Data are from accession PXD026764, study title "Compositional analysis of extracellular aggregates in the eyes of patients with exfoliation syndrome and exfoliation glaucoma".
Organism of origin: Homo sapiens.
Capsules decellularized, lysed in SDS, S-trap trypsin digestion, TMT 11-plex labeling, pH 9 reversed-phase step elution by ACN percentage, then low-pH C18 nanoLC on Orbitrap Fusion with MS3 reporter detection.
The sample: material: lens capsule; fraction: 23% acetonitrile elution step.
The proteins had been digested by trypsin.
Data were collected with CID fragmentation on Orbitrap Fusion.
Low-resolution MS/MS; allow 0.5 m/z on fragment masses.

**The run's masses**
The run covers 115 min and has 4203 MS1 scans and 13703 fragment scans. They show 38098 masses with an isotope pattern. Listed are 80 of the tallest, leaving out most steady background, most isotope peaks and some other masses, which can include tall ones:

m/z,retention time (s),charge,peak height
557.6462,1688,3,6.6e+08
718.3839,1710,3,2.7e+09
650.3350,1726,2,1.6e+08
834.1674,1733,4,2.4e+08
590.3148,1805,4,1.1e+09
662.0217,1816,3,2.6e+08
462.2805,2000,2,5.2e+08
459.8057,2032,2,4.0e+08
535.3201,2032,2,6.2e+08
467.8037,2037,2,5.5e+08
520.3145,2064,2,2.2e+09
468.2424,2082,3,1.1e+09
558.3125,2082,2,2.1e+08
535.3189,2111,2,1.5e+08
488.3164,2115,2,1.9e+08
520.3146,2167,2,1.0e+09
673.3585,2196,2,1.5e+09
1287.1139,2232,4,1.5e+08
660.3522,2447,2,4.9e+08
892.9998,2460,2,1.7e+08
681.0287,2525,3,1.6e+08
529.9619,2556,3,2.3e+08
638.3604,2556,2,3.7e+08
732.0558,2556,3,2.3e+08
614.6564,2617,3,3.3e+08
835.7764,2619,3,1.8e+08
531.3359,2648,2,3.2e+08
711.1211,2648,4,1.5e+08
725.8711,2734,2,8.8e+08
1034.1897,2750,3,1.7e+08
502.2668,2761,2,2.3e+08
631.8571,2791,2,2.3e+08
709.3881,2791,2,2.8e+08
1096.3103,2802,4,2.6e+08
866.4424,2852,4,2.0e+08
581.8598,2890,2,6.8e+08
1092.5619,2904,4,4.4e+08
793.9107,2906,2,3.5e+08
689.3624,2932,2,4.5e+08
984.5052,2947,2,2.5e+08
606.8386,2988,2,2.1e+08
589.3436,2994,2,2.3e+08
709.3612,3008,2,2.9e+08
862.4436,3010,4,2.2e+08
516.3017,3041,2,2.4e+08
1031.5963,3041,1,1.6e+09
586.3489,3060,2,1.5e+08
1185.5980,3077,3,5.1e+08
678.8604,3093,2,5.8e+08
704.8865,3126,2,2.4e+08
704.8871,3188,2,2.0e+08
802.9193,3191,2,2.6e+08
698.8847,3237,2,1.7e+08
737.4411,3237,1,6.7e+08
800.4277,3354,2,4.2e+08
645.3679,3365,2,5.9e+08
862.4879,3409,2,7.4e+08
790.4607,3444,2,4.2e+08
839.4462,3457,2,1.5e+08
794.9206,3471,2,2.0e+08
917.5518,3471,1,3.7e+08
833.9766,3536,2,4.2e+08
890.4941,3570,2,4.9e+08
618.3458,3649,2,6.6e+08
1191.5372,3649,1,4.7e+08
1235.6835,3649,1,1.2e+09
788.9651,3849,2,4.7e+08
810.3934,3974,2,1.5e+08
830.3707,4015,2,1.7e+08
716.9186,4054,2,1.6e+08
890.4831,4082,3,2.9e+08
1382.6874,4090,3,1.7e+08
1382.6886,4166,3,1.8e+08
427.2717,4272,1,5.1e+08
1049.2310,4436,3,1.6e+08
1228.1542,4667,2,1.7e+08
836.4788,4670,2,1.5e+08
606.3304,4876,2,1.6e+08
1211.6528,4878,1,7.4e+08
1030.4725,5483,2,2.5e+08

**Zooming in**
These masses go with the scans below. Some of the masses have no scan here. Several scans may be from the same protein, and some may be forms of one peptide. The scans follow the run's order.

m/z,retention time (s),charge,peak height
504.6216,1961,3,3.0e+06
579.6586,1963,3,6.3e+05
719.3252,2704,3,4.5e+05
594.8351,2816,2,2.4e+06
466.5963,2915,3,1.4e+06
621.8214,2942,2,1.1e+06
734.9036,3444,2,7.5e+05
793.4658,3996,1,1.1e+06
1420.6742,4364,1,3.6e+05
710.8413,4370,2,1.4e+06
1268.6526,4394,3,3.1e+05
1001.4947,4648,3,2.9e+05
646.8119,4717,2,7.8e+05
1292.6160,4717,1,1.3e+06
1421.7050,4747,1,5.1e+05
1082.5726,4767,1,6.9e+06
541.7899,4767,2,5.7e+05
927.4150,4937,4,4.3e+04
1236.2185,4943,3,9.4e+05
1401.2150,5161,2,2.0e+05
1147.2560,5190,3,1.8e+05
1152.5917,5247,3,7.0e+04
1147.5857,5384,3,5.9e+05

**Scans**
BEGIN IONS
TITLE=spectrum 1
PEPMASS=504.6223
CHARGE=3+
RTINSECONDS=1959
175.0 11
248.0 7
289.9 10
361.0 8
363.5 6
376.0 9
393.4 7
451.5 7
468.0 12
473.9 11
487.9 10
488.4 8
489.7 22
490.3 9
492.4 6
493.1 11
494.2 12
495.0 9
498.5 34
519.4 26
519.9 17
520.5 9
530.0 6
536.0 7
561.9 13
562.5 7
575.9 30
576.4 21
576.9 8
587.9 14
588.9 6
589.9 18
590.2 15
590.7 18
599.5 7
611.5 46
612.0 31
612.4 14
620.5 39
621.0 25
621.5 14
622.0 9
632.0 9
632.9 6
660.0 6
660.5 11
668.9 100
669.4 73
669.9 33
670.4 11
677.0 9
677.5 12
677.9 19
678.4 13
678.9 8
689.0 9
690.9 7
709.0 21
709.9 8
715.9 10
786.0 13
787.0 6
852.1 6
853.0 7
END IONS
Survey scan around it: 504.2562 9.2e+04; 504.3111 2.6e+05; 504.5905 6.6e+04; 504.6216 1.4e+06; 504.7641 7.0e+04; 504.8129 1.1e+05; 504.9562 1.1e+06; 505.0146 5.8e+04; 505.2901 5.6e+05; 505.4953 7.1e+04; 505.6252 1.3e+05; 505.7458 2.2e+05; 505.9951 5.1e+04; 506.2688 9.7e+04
Putative IDs:
#1 [TMT6plex]-RVPGSPTNLAN[Deamidated]R, probable
From: Basement membrane-specific heparan sulfate proteoglycan core protein (HSPG2, P98160)
Fragment matches: 175.0 is y1 | 519.9 is b8++ | 576.4 is b9++ | 612.0 is b10++ | 660.5 is b11-H2O++ | 669.4 is b11++

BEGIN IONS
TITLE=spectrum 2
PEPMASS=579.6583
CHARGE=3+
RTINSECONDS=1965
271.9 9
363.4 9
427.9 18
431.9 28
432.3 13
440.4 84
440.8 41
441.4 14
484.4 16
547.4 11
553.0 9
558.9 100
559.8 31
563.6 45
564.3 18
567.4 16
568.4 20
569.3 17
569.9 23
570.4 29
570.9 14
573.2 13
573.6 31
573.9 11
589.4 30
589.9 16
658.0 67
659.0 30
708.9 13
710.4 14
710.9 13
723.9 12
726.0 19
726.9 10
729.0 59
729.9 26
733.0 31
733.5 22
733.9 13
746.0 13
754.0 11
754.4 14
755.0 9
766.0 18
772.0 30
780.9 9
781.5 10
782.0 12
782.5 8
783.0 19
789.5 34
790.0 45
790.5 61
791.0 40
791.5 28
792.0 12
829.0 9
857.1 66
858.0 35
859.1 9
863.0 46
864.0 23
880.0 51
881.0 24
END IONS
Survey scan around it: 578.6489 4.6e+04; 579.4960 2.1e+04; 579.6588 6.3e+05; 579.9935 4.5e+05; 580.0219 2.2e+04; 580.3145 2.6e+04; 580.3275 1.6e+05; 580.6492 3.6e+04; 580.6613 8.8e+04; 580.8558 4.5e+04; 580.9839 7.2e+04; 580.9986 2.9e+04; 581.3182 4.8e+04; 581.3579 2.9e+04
Putative IDs:
#1 [TMT6plex]-SLEVAQPGPSNRPR, secure
From: Basement membrane-specific heparan sulfate proteoglycan core protein (HSPG2, P98160)
Fragment matches: 271.9 is y2 | 427.9 is y3 | 440.4 is y8++ | 558.9 is b3 | 559.8 is b3 13C | 573.6 is prec-H2O+++ | 589.4 is y11++ | 658.0 is b4 | 659.0 is b4 13C | 710.4 is y13++ | 726.0 is y6 | 726.9 is y6 13C | 729.0 is b5 | 729.9 is b5 13C | 733.0 is b12++ | 783.0 is y7 | 857.1 is b6 | 858.0 is b6 13C | 880.0 is y8 | 881.0 is y8 13C

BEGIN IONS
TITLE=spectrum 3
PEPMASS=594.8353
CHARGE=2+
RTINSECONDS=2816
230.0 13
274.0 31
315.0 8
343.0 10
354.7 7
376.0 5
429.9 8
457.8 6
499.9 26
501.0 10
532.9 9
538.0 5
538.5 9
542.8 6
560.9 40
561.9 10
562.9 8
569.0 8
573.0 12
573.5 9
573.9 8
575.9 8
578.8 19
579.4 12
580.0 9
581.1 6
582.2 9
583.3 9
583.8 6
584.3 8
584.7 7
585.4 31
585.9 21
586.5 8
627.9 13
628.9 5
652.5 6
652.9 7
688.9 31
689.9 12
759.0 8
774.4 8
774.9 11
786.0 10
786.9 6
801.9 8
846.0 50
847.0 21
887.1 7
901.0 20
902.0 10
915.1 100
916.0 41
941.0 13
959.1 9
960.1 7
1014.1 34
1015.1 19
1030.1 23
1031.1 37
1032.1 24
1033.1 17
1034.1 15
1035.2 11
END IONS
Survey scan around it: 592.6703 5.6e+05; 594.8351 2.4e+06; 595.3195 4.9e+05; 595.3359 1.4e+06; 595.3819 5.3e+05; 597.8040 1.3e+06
Putative IDs:
#1 [TMT6plex]-ISMPQEVR, probable
From: Basement membrane-specific heparan sulfate proteoglycan core protein (HSPG2, P98160)
Fragment matches: 274.0 is y2 | 315.0 is a1 | 343.0 is b1 | 429.9 is b2 | 532.9 is a3 | 560.9 is b3 | 561.9 is b3 13C | 585.4 is prec-H2O++ | 627.9 is y5 | 628.9 is y5 13C | 759.0 is y6 | 786.0 is b5 | 786.9 is b5 13C | 846.0 is y7 | 847.0 is y7 13C | 887.1 is a6 | 915.1 is b6 | 916.0 is b6 13C | 1014.1 is b7 | 1015.1 is b7 13C

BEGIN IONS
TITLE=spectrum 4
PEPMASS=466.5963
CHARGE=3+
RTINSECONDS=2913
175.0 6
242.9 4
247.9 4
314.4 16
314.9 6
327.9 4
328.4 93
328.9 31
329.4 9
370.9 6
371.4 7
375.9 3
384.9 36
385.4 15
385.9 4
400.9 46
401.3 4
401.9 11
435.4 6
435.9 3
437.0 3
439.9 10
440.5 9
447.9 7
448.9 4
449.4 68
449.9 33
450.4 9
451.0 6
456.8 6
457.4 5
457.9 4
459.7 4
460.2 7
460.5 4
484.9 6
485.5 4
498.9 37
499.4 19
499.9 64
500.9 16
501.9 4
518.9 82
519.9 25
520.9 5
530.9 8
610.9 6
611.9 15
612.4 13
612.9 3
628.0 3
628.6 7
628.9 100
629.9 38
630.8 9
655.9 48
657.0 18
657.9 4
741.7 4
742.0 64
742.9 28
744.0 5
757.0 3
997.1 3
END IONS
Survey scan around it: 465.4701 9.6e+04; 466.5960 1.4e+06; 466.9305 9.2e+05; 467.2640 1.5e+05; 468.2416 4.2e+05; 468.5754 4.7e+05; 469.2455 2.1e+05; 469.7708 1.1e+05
Putative IDs:
#1 [TMT6plex]-AFAHLQ[Deamidated]VPER, favoured
From: Basement membrane-specific heparan sulfate proteoglycan core protein (HSPG2, P98160), if the peptide is right
Fragment matches: 314.9 is y5++ | 328.4 is b4++ | 371.4 is y6++ | 384.9 is b5++ | 400.9 is y3 | 439.9 is y7++ | 447.9 is b2 | 449.4 is b6++ | 498.9 is b7++ | 499.9 is y4 | 518.9 is b3 | 519.9 is b3 13C | 612.4 is b9++ | 628.9 is y5 | 629.9 is y5 13C | 655.9 is b4 | 657.0 is b4 13C | 742.0 is y6 | 742.9 is y6 13C | 997.1 is b7

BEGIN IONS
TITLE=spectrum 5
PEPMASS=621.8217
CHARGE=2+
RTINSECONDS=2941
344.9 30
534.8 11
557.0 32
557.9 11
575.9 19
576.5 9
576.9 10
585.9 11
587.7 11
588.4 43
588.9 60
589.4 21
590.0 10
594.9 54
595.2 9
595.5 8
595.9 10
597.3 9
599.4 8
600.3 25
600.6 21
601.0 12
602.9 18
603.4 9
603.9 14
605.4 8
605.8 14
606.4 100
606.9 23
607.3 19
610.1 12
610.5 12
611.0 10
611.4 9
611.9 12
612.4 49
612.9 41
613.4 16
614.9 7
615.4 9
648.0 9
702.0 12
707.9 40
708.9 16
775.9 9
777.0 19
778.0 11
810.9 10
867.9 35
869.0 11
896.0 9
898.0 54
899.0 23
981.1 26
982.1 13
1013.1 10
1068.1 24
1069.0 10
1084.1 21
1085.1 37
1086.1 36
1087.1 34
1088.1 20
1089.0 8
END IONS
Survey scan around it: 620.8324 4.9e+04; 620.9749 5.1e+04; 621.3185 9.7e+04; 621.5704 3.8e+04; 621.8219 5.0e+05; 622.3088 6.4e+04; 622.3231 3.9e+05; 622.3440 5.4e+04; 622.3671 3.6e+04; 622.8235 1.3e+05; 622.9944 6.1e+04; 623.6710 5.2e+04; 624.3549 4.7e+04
Putative IDs:
#1 [TMT6plex]-DSYLC[Carbamidomethyl]LSR, secure
From: Leucine-rich repeat LGI family member 3 (LGI3, Q8N145)
Fragment matches: 344.9 is b1 | 534.8 is y4 | 594.9 is b3 | 612.4 is prec-H2O++ | 648.0 is y5 | 707.9 is b4 | 708.9 is b4 13C | 810.9 is y6 | 867.9 is b5 | 869.0 is b5 13C | 898.0 is y7 | 899.0 is y7 13C | 981.1 is b6 | 982.1 is b6 13C | 1068.1 is b7 | 1069.0 is b7 13C

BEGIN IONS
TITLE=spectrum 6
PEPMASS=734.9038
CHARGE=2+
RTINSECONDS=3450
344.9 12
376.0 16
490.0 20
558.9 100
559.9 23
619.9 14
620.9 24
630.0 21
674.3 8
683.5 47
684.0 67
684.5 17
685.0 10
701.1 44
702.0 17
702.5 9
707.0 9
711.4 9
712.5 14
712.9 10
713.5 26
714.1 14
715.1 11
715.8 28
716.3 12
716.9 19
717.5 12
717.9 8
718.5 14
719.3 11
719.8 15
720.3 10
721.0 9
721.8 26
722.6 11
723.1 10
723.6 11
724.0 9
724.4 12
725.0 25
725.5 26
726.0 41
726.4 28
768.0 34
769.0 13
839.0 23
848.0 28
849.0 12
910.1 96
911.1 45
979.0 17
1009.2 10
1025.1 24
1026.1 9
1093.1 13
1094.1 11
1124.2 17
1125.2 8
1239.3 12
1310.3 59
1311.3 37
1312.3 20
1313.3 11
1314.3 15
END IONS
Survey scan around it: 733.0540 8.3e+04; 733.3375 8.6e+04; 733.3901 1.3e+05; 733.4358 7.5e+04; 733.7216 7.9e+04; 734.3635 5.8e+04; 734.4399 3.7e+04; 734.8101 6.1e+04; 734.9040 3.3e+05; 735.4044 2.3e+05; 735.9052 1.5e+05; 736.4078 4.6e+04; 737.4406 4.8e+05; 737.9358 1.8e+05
Putative IDs:
#1 [TMT6plex]-DVDAAFMNK[TMT6plex], probable
From: Keratin, type II cytoskeletal 2 oral (KRT76, Q01546) (or a close relative), a common contaminant
Fragment matches: 344.9 is b1 | 376.0 is y1 | 490.0 is y2 | 558.9 is b3 | 559.9 is b3 13C | 620.9 is y3 | 630.0 is b4 | 701.1 is b5 | 702.0 is b5 13C | 726.0 is prec-H2O++ | 768.0 is y4 | 769.0 is y4 13C | 839.0 is y5 | 848.0 is b6 | 849.0 is b6 13C | 910.1 is y6 | 911.1 is y6 13C | 979.0 is b7 | 1025.1 is y7 | 1026.1 is y7 13C | 1093.1 is b8 | 1094.1 is b8 13C | 1124.2 is y8 | 1125.2 is y8 13C

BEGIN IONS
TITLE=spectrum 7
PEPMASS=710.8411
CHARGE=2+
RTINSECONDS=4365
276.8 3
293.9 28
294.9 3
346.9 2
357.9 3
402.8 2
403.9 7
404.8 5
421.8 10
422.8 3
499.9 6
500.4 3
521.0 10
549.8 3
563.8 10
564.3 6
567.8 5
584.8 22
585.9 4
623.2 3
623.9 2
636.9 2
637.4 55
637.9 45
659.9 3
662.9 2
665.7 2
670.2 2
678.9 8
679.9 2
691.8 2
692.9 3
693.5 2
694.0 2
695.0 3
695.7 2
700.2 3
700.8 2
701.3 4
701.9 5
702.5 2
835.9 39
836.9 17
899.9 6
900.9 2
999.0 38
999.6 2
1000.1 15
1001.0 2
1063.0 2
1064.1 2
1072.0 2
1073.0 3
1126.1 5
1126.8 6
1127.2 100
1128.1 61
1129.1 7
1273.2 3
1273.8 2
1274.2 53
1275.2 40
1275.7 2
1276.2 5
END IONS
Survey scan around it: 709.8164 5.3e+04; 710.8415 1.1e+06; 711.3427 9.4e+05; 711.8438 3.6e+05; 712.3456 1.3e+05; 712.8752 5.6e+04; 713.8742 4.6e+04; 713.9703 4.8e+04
Putative IDs:
#1 [TMT6plex]-QYWEYQFQ, probable
From: Vitronectin (VTN, P04004)
Fragment matches: 276.8 is y2-NH3 | 293.9 is y2 | 357.9 is b1 | 403.9 is y3-H2O | 421.8 is y3 | 422.8 is y3 13C | 521.0 is b2 | 567.8 is y4-NH3 | 584.8 is y4 | 585.9 is y4 13C | 678.9 is a3 | 835.9 is b4 | 836.9 is b4 13C | 999.0 is b5 | 1063.0 is y7 | 1127.2 is b6 | 1128.1 is b6 13C | 1274.2 is b7 | 1275.2 is b7 13C

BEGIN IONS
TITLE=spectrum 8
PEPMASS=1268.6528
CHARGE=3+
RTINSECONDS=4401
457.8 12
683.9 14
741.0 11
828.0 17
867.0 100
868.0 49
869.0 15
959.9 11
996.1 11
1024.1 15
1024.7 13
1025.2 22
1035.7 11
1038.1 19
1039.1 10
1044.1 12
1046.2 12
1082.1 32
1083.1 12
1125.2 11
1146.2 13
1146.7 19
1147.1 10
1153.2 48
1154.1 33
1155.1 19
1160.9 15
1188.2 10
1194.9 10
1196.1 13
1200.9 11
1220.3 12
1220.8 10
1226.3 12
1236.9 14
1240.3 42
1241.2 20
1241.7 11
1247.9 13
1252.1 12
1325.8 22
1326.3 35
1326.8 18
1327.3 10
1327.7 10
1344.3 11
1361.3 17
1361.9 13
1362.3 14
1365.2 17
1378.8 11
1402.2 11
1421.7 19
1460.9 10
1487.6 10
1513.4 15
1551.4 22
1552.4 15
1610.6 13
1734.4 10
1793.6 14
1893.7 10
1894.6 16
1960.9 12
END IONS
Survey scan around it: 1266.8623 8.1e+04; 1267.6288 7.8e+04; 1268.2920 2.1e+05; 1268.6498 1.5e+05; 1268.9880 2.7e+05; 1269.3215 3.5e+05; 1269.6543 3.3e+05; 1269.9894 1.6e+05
Putative IDs:
#1 [TMT6plex]-TAGPQGSPLSDPDVQITGNNIM[Oxidation]LVASQPALQGPER, favoured
#2 [TMT6plex]-TAGPQGSPLSDP[Oxidation]DVQITGNNIMLVASQPALQGPER, outside chance
From: Basement membrane-specific heparan sulfate proteoglycan core protein (HSPG2, P98160)
Fragment matches (first sequence): 457.8 is y4 | 683.9 is b5 | 741.0 is b6 | 828.0 is b7 | 867.0 is y8 | 868.0 is y8 13C | 1038.1 is b9 | 1039.1 is b9 13C | 1082.1 is y10 | 1083.1 is y10 13C | 1125.2 is b10 | 1146.7 is b21++ | 1153.2 is y11 | 1154.1 is y11 13C | 1220.3 is b22++ | 1240.3 is b11 | 1241.2 is b11 13C | 1326.3 is b24++ | 1361.3 is b25++ | 1551.4 is b14 | 1552.4 is b14 13C | 1893.7 is b17

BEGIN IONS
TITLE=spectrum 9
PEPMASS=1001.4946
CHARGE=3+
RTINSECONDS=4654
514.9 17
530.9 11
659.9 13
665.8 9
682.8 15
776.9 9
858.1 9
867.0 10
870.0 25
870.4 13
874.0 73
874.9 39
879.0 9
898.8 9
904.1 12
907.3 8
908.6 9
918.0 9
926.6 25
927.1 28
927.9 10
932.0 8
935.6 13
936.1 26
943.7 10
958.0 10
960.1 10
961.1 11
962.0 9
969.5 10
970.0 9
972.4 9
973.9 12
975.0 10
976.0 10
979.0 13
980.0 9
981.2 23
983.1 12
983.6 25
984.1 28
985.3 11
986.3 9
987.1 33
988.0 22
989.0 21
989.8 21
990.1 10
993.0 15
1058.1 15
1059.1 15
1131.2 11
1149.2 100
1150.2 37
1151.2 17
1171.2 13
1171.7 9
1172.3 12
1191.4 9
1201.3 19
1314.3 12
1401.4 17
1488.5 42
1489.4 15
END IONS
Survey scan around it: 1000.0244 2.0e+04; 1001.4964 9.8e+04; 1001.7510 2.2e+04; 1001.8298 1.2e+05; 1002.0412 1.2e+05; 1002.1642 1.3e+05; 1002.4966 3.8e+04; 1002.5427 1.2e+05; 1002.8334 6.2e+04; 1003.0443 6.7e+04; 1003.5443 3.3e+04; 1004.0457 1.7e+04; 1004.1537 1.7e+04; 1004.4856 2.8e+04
Putative IDs:
#1 [TMT6plex]-N[Deamidated]ISDGFDGIPDNVDAALALPAHSYSGR, uncertain
From: Vitronectin (VTN, P04004), if the peptide is right
Fragment matches: 659.9 is b4 | 776.9 is y7 | 874.0 is y8 | 874.9 is y8 13C | 879.0 is y17++ | 907.3 is b16-H2O++ | 927.1 is y18++ | 961.1 is b7-H2O | 979.0 is b7 | 980.0 is b7 13C | 983.6 is y19++ | 987.1 is y9 | 988.0 is y9 13C | 1058.1 is y10 | 1131.2 is b9-H2O | 1149.2 is b9 or b21++ | 1171.2 is y11 | 1171.7 is y23++

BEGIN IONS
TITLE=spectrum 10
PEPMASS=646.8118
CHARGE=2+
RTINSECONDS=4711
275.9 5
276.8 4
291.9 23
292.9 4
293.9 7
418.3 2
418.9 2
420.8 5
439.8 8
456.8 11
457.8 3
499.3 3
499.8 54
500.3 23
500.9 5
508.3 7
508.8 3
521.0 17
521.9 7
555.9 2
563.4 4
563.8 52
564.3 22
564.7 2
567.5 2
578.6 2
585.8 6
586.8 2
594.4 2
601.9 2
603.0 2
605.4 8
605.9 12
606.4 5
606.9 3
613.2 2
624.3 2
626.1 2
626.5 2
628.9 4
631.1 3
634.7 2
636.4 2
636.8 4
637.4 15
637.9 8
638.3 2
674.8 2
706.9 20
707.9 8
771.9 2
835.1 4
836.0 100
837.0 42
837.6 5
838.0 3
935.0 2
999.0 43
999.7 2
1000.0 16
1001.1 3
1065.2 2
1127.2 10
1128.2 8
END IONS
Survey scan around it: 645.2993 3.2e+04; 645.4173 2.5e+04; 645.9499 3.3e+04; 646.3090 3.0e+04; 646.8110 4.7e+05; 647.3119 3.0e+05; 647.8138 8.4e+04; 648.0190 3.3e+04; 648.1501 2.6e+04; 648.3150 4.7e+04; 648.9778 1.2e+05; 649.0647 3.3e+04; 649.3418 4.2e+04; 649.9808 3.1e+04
Relative to scan 7, the neutral mass is about 128.06 Da lighter. The peaks in common include scan 7's b2, b4, b5 and b6. Shifted by that mass: scan 7's y3 to 293.9 (y2 here), y4 to 456.8 (y3 here).
Putative IDs:
#1 [TMT6plex]-QYWEYQF, secure
From: Vitronectin (VTN, P04004)
Fragment matches: 275.9 is y2-H2O | 293.9 is y2 | 439.8 is y3-NH3 | 456.8 is y3 | 457.8 is y3 13C | 521.0 is b2 | 521.9 is b2 13C | 585.8 is y4 | 586.8 is y4 13C | 637.4 is prec-H2O++ | 706.9 is b3 | 707.9 is b3 13C | 771.9 is y5 | 836.0 is b4 | 837.0 is b4 13C | 999.0 is b5 | 1127.2 is b6 | 1128.2 is b6 13C

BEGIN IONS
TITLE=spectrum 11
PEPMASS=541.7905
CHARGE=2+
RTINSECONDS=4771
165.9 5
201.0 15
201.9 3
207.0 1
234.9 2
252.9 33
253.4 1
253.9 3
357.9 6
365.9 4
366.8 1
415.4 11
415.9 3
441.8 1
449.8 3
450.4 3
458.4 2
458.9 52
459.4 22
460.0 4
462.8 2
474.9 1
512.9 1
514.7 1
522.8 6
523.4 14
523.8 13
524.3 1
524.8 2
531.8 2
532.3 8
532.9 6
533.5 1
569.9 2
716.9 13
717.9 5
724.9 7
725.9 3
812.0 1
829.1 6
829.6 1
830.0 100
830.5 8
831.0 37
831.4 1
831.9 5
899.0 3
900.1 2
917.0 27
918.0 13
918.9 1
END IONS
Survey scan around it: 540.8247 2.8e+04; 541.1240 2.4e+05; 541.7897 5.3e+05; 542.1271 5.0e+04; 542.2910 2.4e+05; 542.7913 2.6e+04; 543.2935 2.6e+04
Putative IDs:
#1 [TMT6plex]-QPDFISF, probable
From: Basement membrane-specific heparan sulfate proteoglycan core protein (HSPG2, P98160)
Fragment matches: 165.9 is y1 | 252.9 is y2 | 357.9 is b1 | 365.9 is y3 | 366.8 is y3 13C | 532.3 is prec-H2O++ | 716.9 is b4 | 717.9 is b4 13C | 724.9 is y6 | 725.9 is y6 13C | 830.0 is b5 | 917.0 is b6 | 918.0 is b6 13C

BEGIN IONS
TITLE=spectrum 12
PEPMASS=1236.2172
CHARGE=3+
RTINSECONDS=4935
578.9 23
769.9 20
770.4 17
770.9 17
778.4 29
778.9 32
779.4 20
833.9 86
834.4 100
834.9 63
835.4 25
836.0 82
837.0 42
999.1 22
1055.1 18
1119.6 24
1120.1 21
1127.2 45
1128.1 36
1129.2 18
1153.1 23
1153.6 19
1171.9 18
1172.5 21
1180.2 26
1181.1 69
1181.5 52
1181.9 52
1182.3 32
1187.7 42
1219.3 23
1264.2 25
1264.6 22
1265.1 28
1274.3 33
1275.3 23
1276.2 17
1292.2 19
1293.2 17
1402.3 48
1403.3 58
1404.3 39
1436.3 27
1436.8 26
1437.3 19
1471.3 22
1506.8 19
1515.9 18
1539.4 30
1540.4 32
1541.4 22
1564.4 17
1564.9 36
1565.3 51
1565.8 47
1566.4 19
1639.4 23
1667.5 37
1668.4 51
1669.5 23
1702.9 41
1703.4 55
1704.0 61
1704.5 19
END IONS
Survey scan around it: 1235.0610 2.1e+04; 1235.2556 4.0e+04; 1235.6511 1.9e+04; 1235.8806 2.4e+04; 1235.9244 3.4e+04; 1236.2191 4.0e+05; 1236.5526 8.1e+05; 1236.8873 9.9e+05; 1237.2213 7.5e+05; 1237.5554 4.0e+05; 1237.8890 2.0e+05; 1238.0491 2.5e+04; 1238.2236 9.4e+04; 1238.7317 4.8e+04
Compared with scan 7, this peptide measures about 2285.96 Da heavier. The peaks in common include scan 7's b5, b6 and b7.
Putative IDs:
#1 [TMT6plex]-QYWEYQFQHQPSQEEC[Carbamidomethyl]EGSSLSAVFEHF, secure
From: Vitronectin (VTN, P04004)
Fragment matches: 578.9 is y4 | 769.9 is b9++ | 834.4 is b10++ | 836.0 is y7 or b4 | 999.1 is b5 | 1055.1 is b14++ | 1119.6 is b15++ | 1127.2 is b6 | 1128.1 is b6 13C | 1153.1 is y20++ | 1180.2 is y11 | 1181.1 is b27+++ | 1264.2 is b17++ | 1274.3 is b7 | 1275.3 is b7 13C | 1292.2 is b18++ | 1402.3 is b8 | 1436.3 is y24++ or b21++ | 1539.4 is b9 | 1540.4 is b9 13C | 1564.9 is b24++ | 1639.4 is a10 | 1667.5 is b10 | 1702.9 is b26++

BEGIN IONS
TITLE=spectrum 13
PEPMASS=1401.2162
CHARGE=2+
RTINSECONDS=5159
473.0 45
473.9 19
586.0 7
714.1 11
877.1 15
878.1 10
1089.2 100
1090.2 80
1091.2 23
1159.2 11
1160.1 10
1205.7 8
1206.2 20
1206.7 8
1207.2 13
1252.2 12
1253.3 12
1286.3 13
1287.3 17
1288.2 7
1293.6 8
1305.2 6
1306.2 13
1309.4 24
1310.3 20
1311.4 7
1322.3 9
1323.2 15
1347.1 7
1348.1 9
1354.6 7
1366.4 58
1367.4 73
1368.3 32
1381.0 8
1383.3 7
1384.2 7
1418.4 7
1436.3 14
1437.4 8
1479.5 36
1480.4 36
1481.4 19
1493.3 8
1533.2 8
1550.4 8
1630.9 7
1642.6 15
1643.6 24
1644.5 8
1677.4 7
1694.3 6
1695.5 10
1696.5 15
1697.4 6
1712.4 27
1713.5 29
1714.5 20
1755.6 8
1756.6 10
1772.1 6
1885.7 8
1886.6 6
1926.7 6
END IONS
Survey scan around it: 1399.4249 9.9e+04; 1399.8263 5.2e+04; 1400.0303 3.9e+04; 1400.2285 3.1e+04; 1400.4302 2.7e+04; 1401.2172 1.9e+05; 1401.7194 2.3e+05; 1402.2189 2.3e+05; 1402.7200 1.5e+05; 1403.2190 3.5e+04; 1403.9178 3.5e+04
Putative IDs:
#1 FQGLDLNEELYLGGYPDYGAIPK[TMT6plex], secure
From: Basement membrane-specific heparan sulfate proteoglycan core protein (HSPG2, P98160)
Fragment matches: 473.0 is y2 | 473.9 is y2 13C | 586.0 is y3 | 714.1 is y5 | 1089.2 is y8 | 1090.2 is y8 13C | 1159.2 is b10 | 1160.1 is b10 13C | 1305.2 is b11-NH3 | 1309.4 is y10 | 1310.3 is y10 13C | 1322.3 is b11 | 1366.4 is y11 | 1418.4 is b12-NH3 | 1479.5 is y12 | 1480.4 is y12 13C | 1642.6 is y13 | 1695.5 is b15-NH3 | 1712.4 is b15 | 1713.5 is b15 13C | 1755.6 is y14 | 1756.6 is y14 13C

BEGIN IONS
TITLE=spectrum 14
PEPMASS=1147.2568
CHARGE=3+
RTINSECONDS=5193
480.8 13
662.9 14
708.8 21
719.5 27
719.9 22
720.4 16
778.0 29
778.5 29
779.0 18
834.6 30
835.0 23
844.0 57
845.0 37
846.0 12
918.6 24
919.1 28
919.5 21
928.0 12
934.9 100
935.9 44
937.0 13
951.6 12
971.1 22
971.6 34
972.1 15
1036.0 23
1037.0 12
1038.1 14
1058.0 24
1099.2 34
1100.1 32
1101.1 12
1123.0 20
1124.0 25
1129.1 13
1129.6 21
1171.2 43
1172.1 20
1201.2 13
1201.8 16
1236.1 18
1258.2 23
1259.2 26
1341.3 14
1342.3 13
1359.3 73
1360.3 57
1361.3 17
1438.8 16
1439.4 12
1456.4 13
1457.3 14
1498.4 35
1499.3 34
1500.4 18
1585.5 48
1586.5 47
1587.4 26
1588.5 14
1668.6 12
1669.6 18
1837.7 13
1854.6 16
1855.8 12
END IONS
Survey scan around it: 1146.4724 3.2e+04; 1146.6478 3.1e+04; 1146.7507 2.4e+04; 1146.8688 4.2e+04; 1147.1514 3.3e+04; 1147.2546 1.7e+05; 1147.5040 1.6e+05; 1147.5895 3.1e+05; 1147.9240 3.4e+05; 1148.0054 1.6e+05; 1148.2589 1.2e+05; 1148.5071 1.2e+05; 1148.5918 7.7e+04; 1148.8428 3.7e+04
Putative IDs:
#1 [TMT6plex]-AN[Deamidated]NNIDALEASIVISVSPSAGSPSAPGSSMPIR, outside chance
#2 [TMT6plex]-ANN[Deamidated]NIDALEASIVISVSPSAGSPSAPGSSMPIR, outside chance
#3 [TMT6plex]-ANNN[Deamidated]IDALEASIVISVSPSAGSPSAPGSSMPIR, outside chance
From: Basement membrane-specific heparan sulfate proteoglycan core protein (HSPG2, P98160), if the peptide is right
Fragment matches (first sequence): 844.0 is y8 | 845.0 is y8 13C | 928.0 is b16++ | 971.6 is b17++ | 1099.2 is y11 | 1171.2 is b22++ | 1439.4 is b12-NH3 | 1456.4 is b12 | 1457.3 is b12 13C | 1498.4 is y16 | 1499.3 is y16 13C | 1585.5 is y17 | 1586.5 is y17 13C | 1668.6 is b14 | 1854.6 is b16 | 1855.8 is b16 13C

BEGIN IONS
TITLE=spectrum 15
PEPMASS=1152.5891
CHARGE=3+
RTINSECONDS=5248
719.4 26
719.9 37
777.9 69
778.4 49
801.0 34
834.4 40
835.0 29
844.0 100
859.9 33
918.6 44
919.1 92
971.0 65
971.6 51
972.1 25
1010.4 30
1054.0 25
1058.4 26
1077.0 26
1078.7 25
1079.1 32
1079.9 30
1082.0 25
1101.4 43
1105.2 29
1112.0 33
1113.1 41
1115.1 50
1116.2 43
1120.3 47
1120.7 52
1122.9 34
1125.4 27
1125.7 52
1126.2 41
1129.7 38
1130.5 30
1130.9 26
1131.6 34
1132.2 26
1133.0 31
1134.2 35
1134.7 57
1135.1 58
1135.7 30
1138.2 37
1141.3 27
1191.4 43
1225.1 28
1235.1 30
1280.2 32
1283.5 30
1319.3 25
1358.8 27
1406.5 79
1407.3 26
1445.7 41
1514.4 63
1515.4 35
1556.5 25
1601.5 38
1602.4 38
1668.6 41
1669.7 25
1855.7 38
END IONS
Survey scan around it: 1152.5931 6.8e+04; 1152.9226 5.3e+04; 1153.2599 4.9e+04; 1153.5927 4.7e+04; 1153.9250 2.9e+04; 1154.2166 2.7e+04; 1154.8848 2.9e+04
Putative IDs:
#1 [TMT6plex]-AN[Deamidated]NNIDALEASIVISVSPSAGSPSAP[Oxidation]GSSMPIR, outside chance
#2 [TMT6plex]-AN[Deamidated]NNIDALEASIVISVSPSAGSP[Oxidation]SAPGSSMPIR, outside chance
From: Basement membrane-specific heparan sulfate proteoglycan core protein (HSPG2, P98160), if the peptide is right
Fragment matches (first sequence): 801.0 is y17++ | 971.6 is b17++ | 1115.1 is y11 | 1116.2 is y11 13C | 1283.5 is y27-H2O++ | 1406.5 is y29++ | 1514.4 is y16 | 1515.4 is y16 13C | 1601.5 is y17 | 1602.4 is y17 13C | 1668.6 is b14 | 1669.7 is b14 13C

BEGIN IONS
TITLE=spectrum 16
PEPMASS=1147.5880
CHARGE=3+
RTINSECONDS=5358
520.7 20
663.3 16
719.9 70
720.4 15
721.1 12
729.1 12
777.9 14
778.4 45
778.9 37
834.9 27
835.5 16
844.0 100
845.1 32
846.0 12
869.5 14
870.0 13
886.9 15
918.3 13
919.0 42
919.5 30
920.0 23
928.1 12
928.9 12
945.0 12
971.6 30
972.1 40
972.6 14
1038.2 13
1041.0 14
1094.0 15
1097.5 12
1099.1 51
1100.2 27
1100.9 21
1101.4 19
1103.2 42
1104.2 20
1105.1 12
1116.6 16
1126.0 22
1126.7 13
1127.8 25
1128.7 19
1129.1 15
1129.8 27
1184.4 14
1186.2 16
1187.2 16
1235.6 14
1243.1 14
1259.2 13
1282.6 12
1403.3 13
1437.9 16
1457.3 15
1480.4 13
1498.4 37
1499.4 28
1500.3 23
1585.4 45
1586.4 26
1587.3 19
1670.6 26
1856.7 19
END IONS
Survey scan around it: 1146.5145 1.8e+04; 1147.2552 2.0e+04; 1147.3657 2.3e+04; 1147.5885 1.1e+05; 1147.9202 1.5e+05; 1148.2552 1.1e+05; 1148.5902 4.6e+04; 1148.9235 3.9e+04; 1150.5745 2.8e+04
Putative IDs:
#1 [TMT6plex]-AN[Deamidated]NN[Deamidated]IDALEASIVISVSPSAGSPSAPGSSMPIR, outside chance
#2 [TMT6plex]-AN[Deamidated]N[Deamidated]NIDALEASIVISVSPSAGSPSAPGSSMPIR, outside chance
#3 [TMT6plex]-ANN[Deamidated]N[Deamidated]IDALEASIVISVSPSAGSPSAPGSSMPIR, outside chance
From: Basement membrane-specific heparan sulfate proteoglycan core protein (HSPG2, P98160), if the peptide is right
Fragment matches (first sequence): 729.1 is y7-H2O or b12++ | 778.9 is b13++ | 844.0 is y8 | 845.1 is y8 13C | 928.1 is b16++ | 972.1 is b17++ | 1099.1 is y11 | 1100.2 is y11 13C | 1127.8 is y24++ or b21++ | 1186.2 is b9 or y12 | 1457.3 is b12 | 1498.4 is y16 | 1499.4 is y16 13C | 1585.4 is y17 | 1586.4 is y17 13C

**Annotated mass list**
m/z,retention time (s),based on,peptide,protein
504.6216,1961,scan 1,[TMT6plex]-RVPGSPTNLAN[Deamidated]R,HSPG2
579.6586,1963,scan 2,[TMT6plex]-SLEVAQPGPSNRPR,HSPG2
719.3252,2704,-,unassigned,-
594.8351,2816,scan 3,[TMT6plex]-ISMPQEVR,HSPG2
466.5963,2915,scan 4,[TMT6plex]-AFAHLQ[Deamidated]VPER (uncertain),"HSPG2, if the peptide is right"
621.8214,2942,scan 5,[TMT6plex]-DSYLC[Carbamidomethyl]LSR,LGI3
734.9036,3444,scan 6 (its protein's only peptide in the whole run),[TMT6plex]-DVDAAFMNK[TMT6plex],"KRT76 (or a close relative), a contaminant (rests on one peptide)"
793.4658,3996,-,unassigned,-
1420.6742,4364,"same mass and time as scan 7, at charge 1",[TMT6plex]-QYWEYQFQ,VTN
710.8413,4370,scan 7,[TMT6plex]-QYWEYQFQ,VTN
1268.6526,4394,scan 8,[TMT6plex]-TAGPQGSPLSDPDVQITGNNIM[Oxidation]LVASQPALQGPER (site uncertain),HSPG2
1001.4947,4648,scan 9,[TMT6plex]-N[Deamidated]ISDGFDGIPDNVDAALALPAHSYSGR (only a guess),"VTN, if the peptide is right"
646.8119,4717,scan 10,[TMT6plex]-QYWEYQF,VTN
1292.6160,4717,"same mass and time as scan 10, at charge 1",[TMT6plex]-QYWEYQF,VTN
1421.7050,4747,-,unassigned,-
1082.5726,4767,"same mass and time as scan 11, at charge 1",[TMT6plex]-QPDFISF,HSPG2
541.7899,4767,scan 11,[TMT6plex]-QPDFISF,HSPG2
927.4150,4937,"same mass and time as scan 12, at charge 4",[TMT6plex]-QYWEYQFQHQPSQEEC[Carbamidomethyl]EGSSLSAVFEHF,VTN
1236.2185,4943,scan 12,[TMT6plex]-QYWEYQFQHQPSQEEC[Carbamidomethyl]EGSSLSAVFEHF,VTN
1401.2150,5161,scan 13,FQGLDLNEELYLGGYPDYGAIPK[TMT6plex],HSPG2
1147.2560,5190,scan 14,[TMT6plex]-AN[Deamidated]NNIDALEASIVISVSPSAGSPSAPGSSMPIR (only a guess),"HSPG2, if the peptide is right"
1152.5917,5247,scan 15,[TMT6plex]-AN[Deamidated]NNIDALEASIVISVSPSAGSPSAP[Oxidation]GSSMPIR (only a guess),"HSPG2, if the peptide is right"
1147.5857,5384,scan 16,[TMT6plex]-AN[Deamidated]NN[Deamidated]IDALEASIVISVSPSAGSPSAPGSSMPIR (only a guess),"HSPG2, if the peptide is right"

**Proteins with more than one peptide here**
- Scans 1, 2, 3, 8, 11 and 13: 6 peptides of Basement membrane-specific heparan sulfate proteoglycan core protein (HSPG2, P98160). These scans cover residues 1422-1456, 1510-1523, 3578-3585, 3708-3726 and 3787-3809 of its 4391 residues. Scans 4, 14, 15 and 16 may belong here too.
- Scans 7, 10 and 12: 3 peptides of Vitronectin (VTN, P04004). These scans cover residues 278-305 of its 478 residues. Scan 9 may belong here too.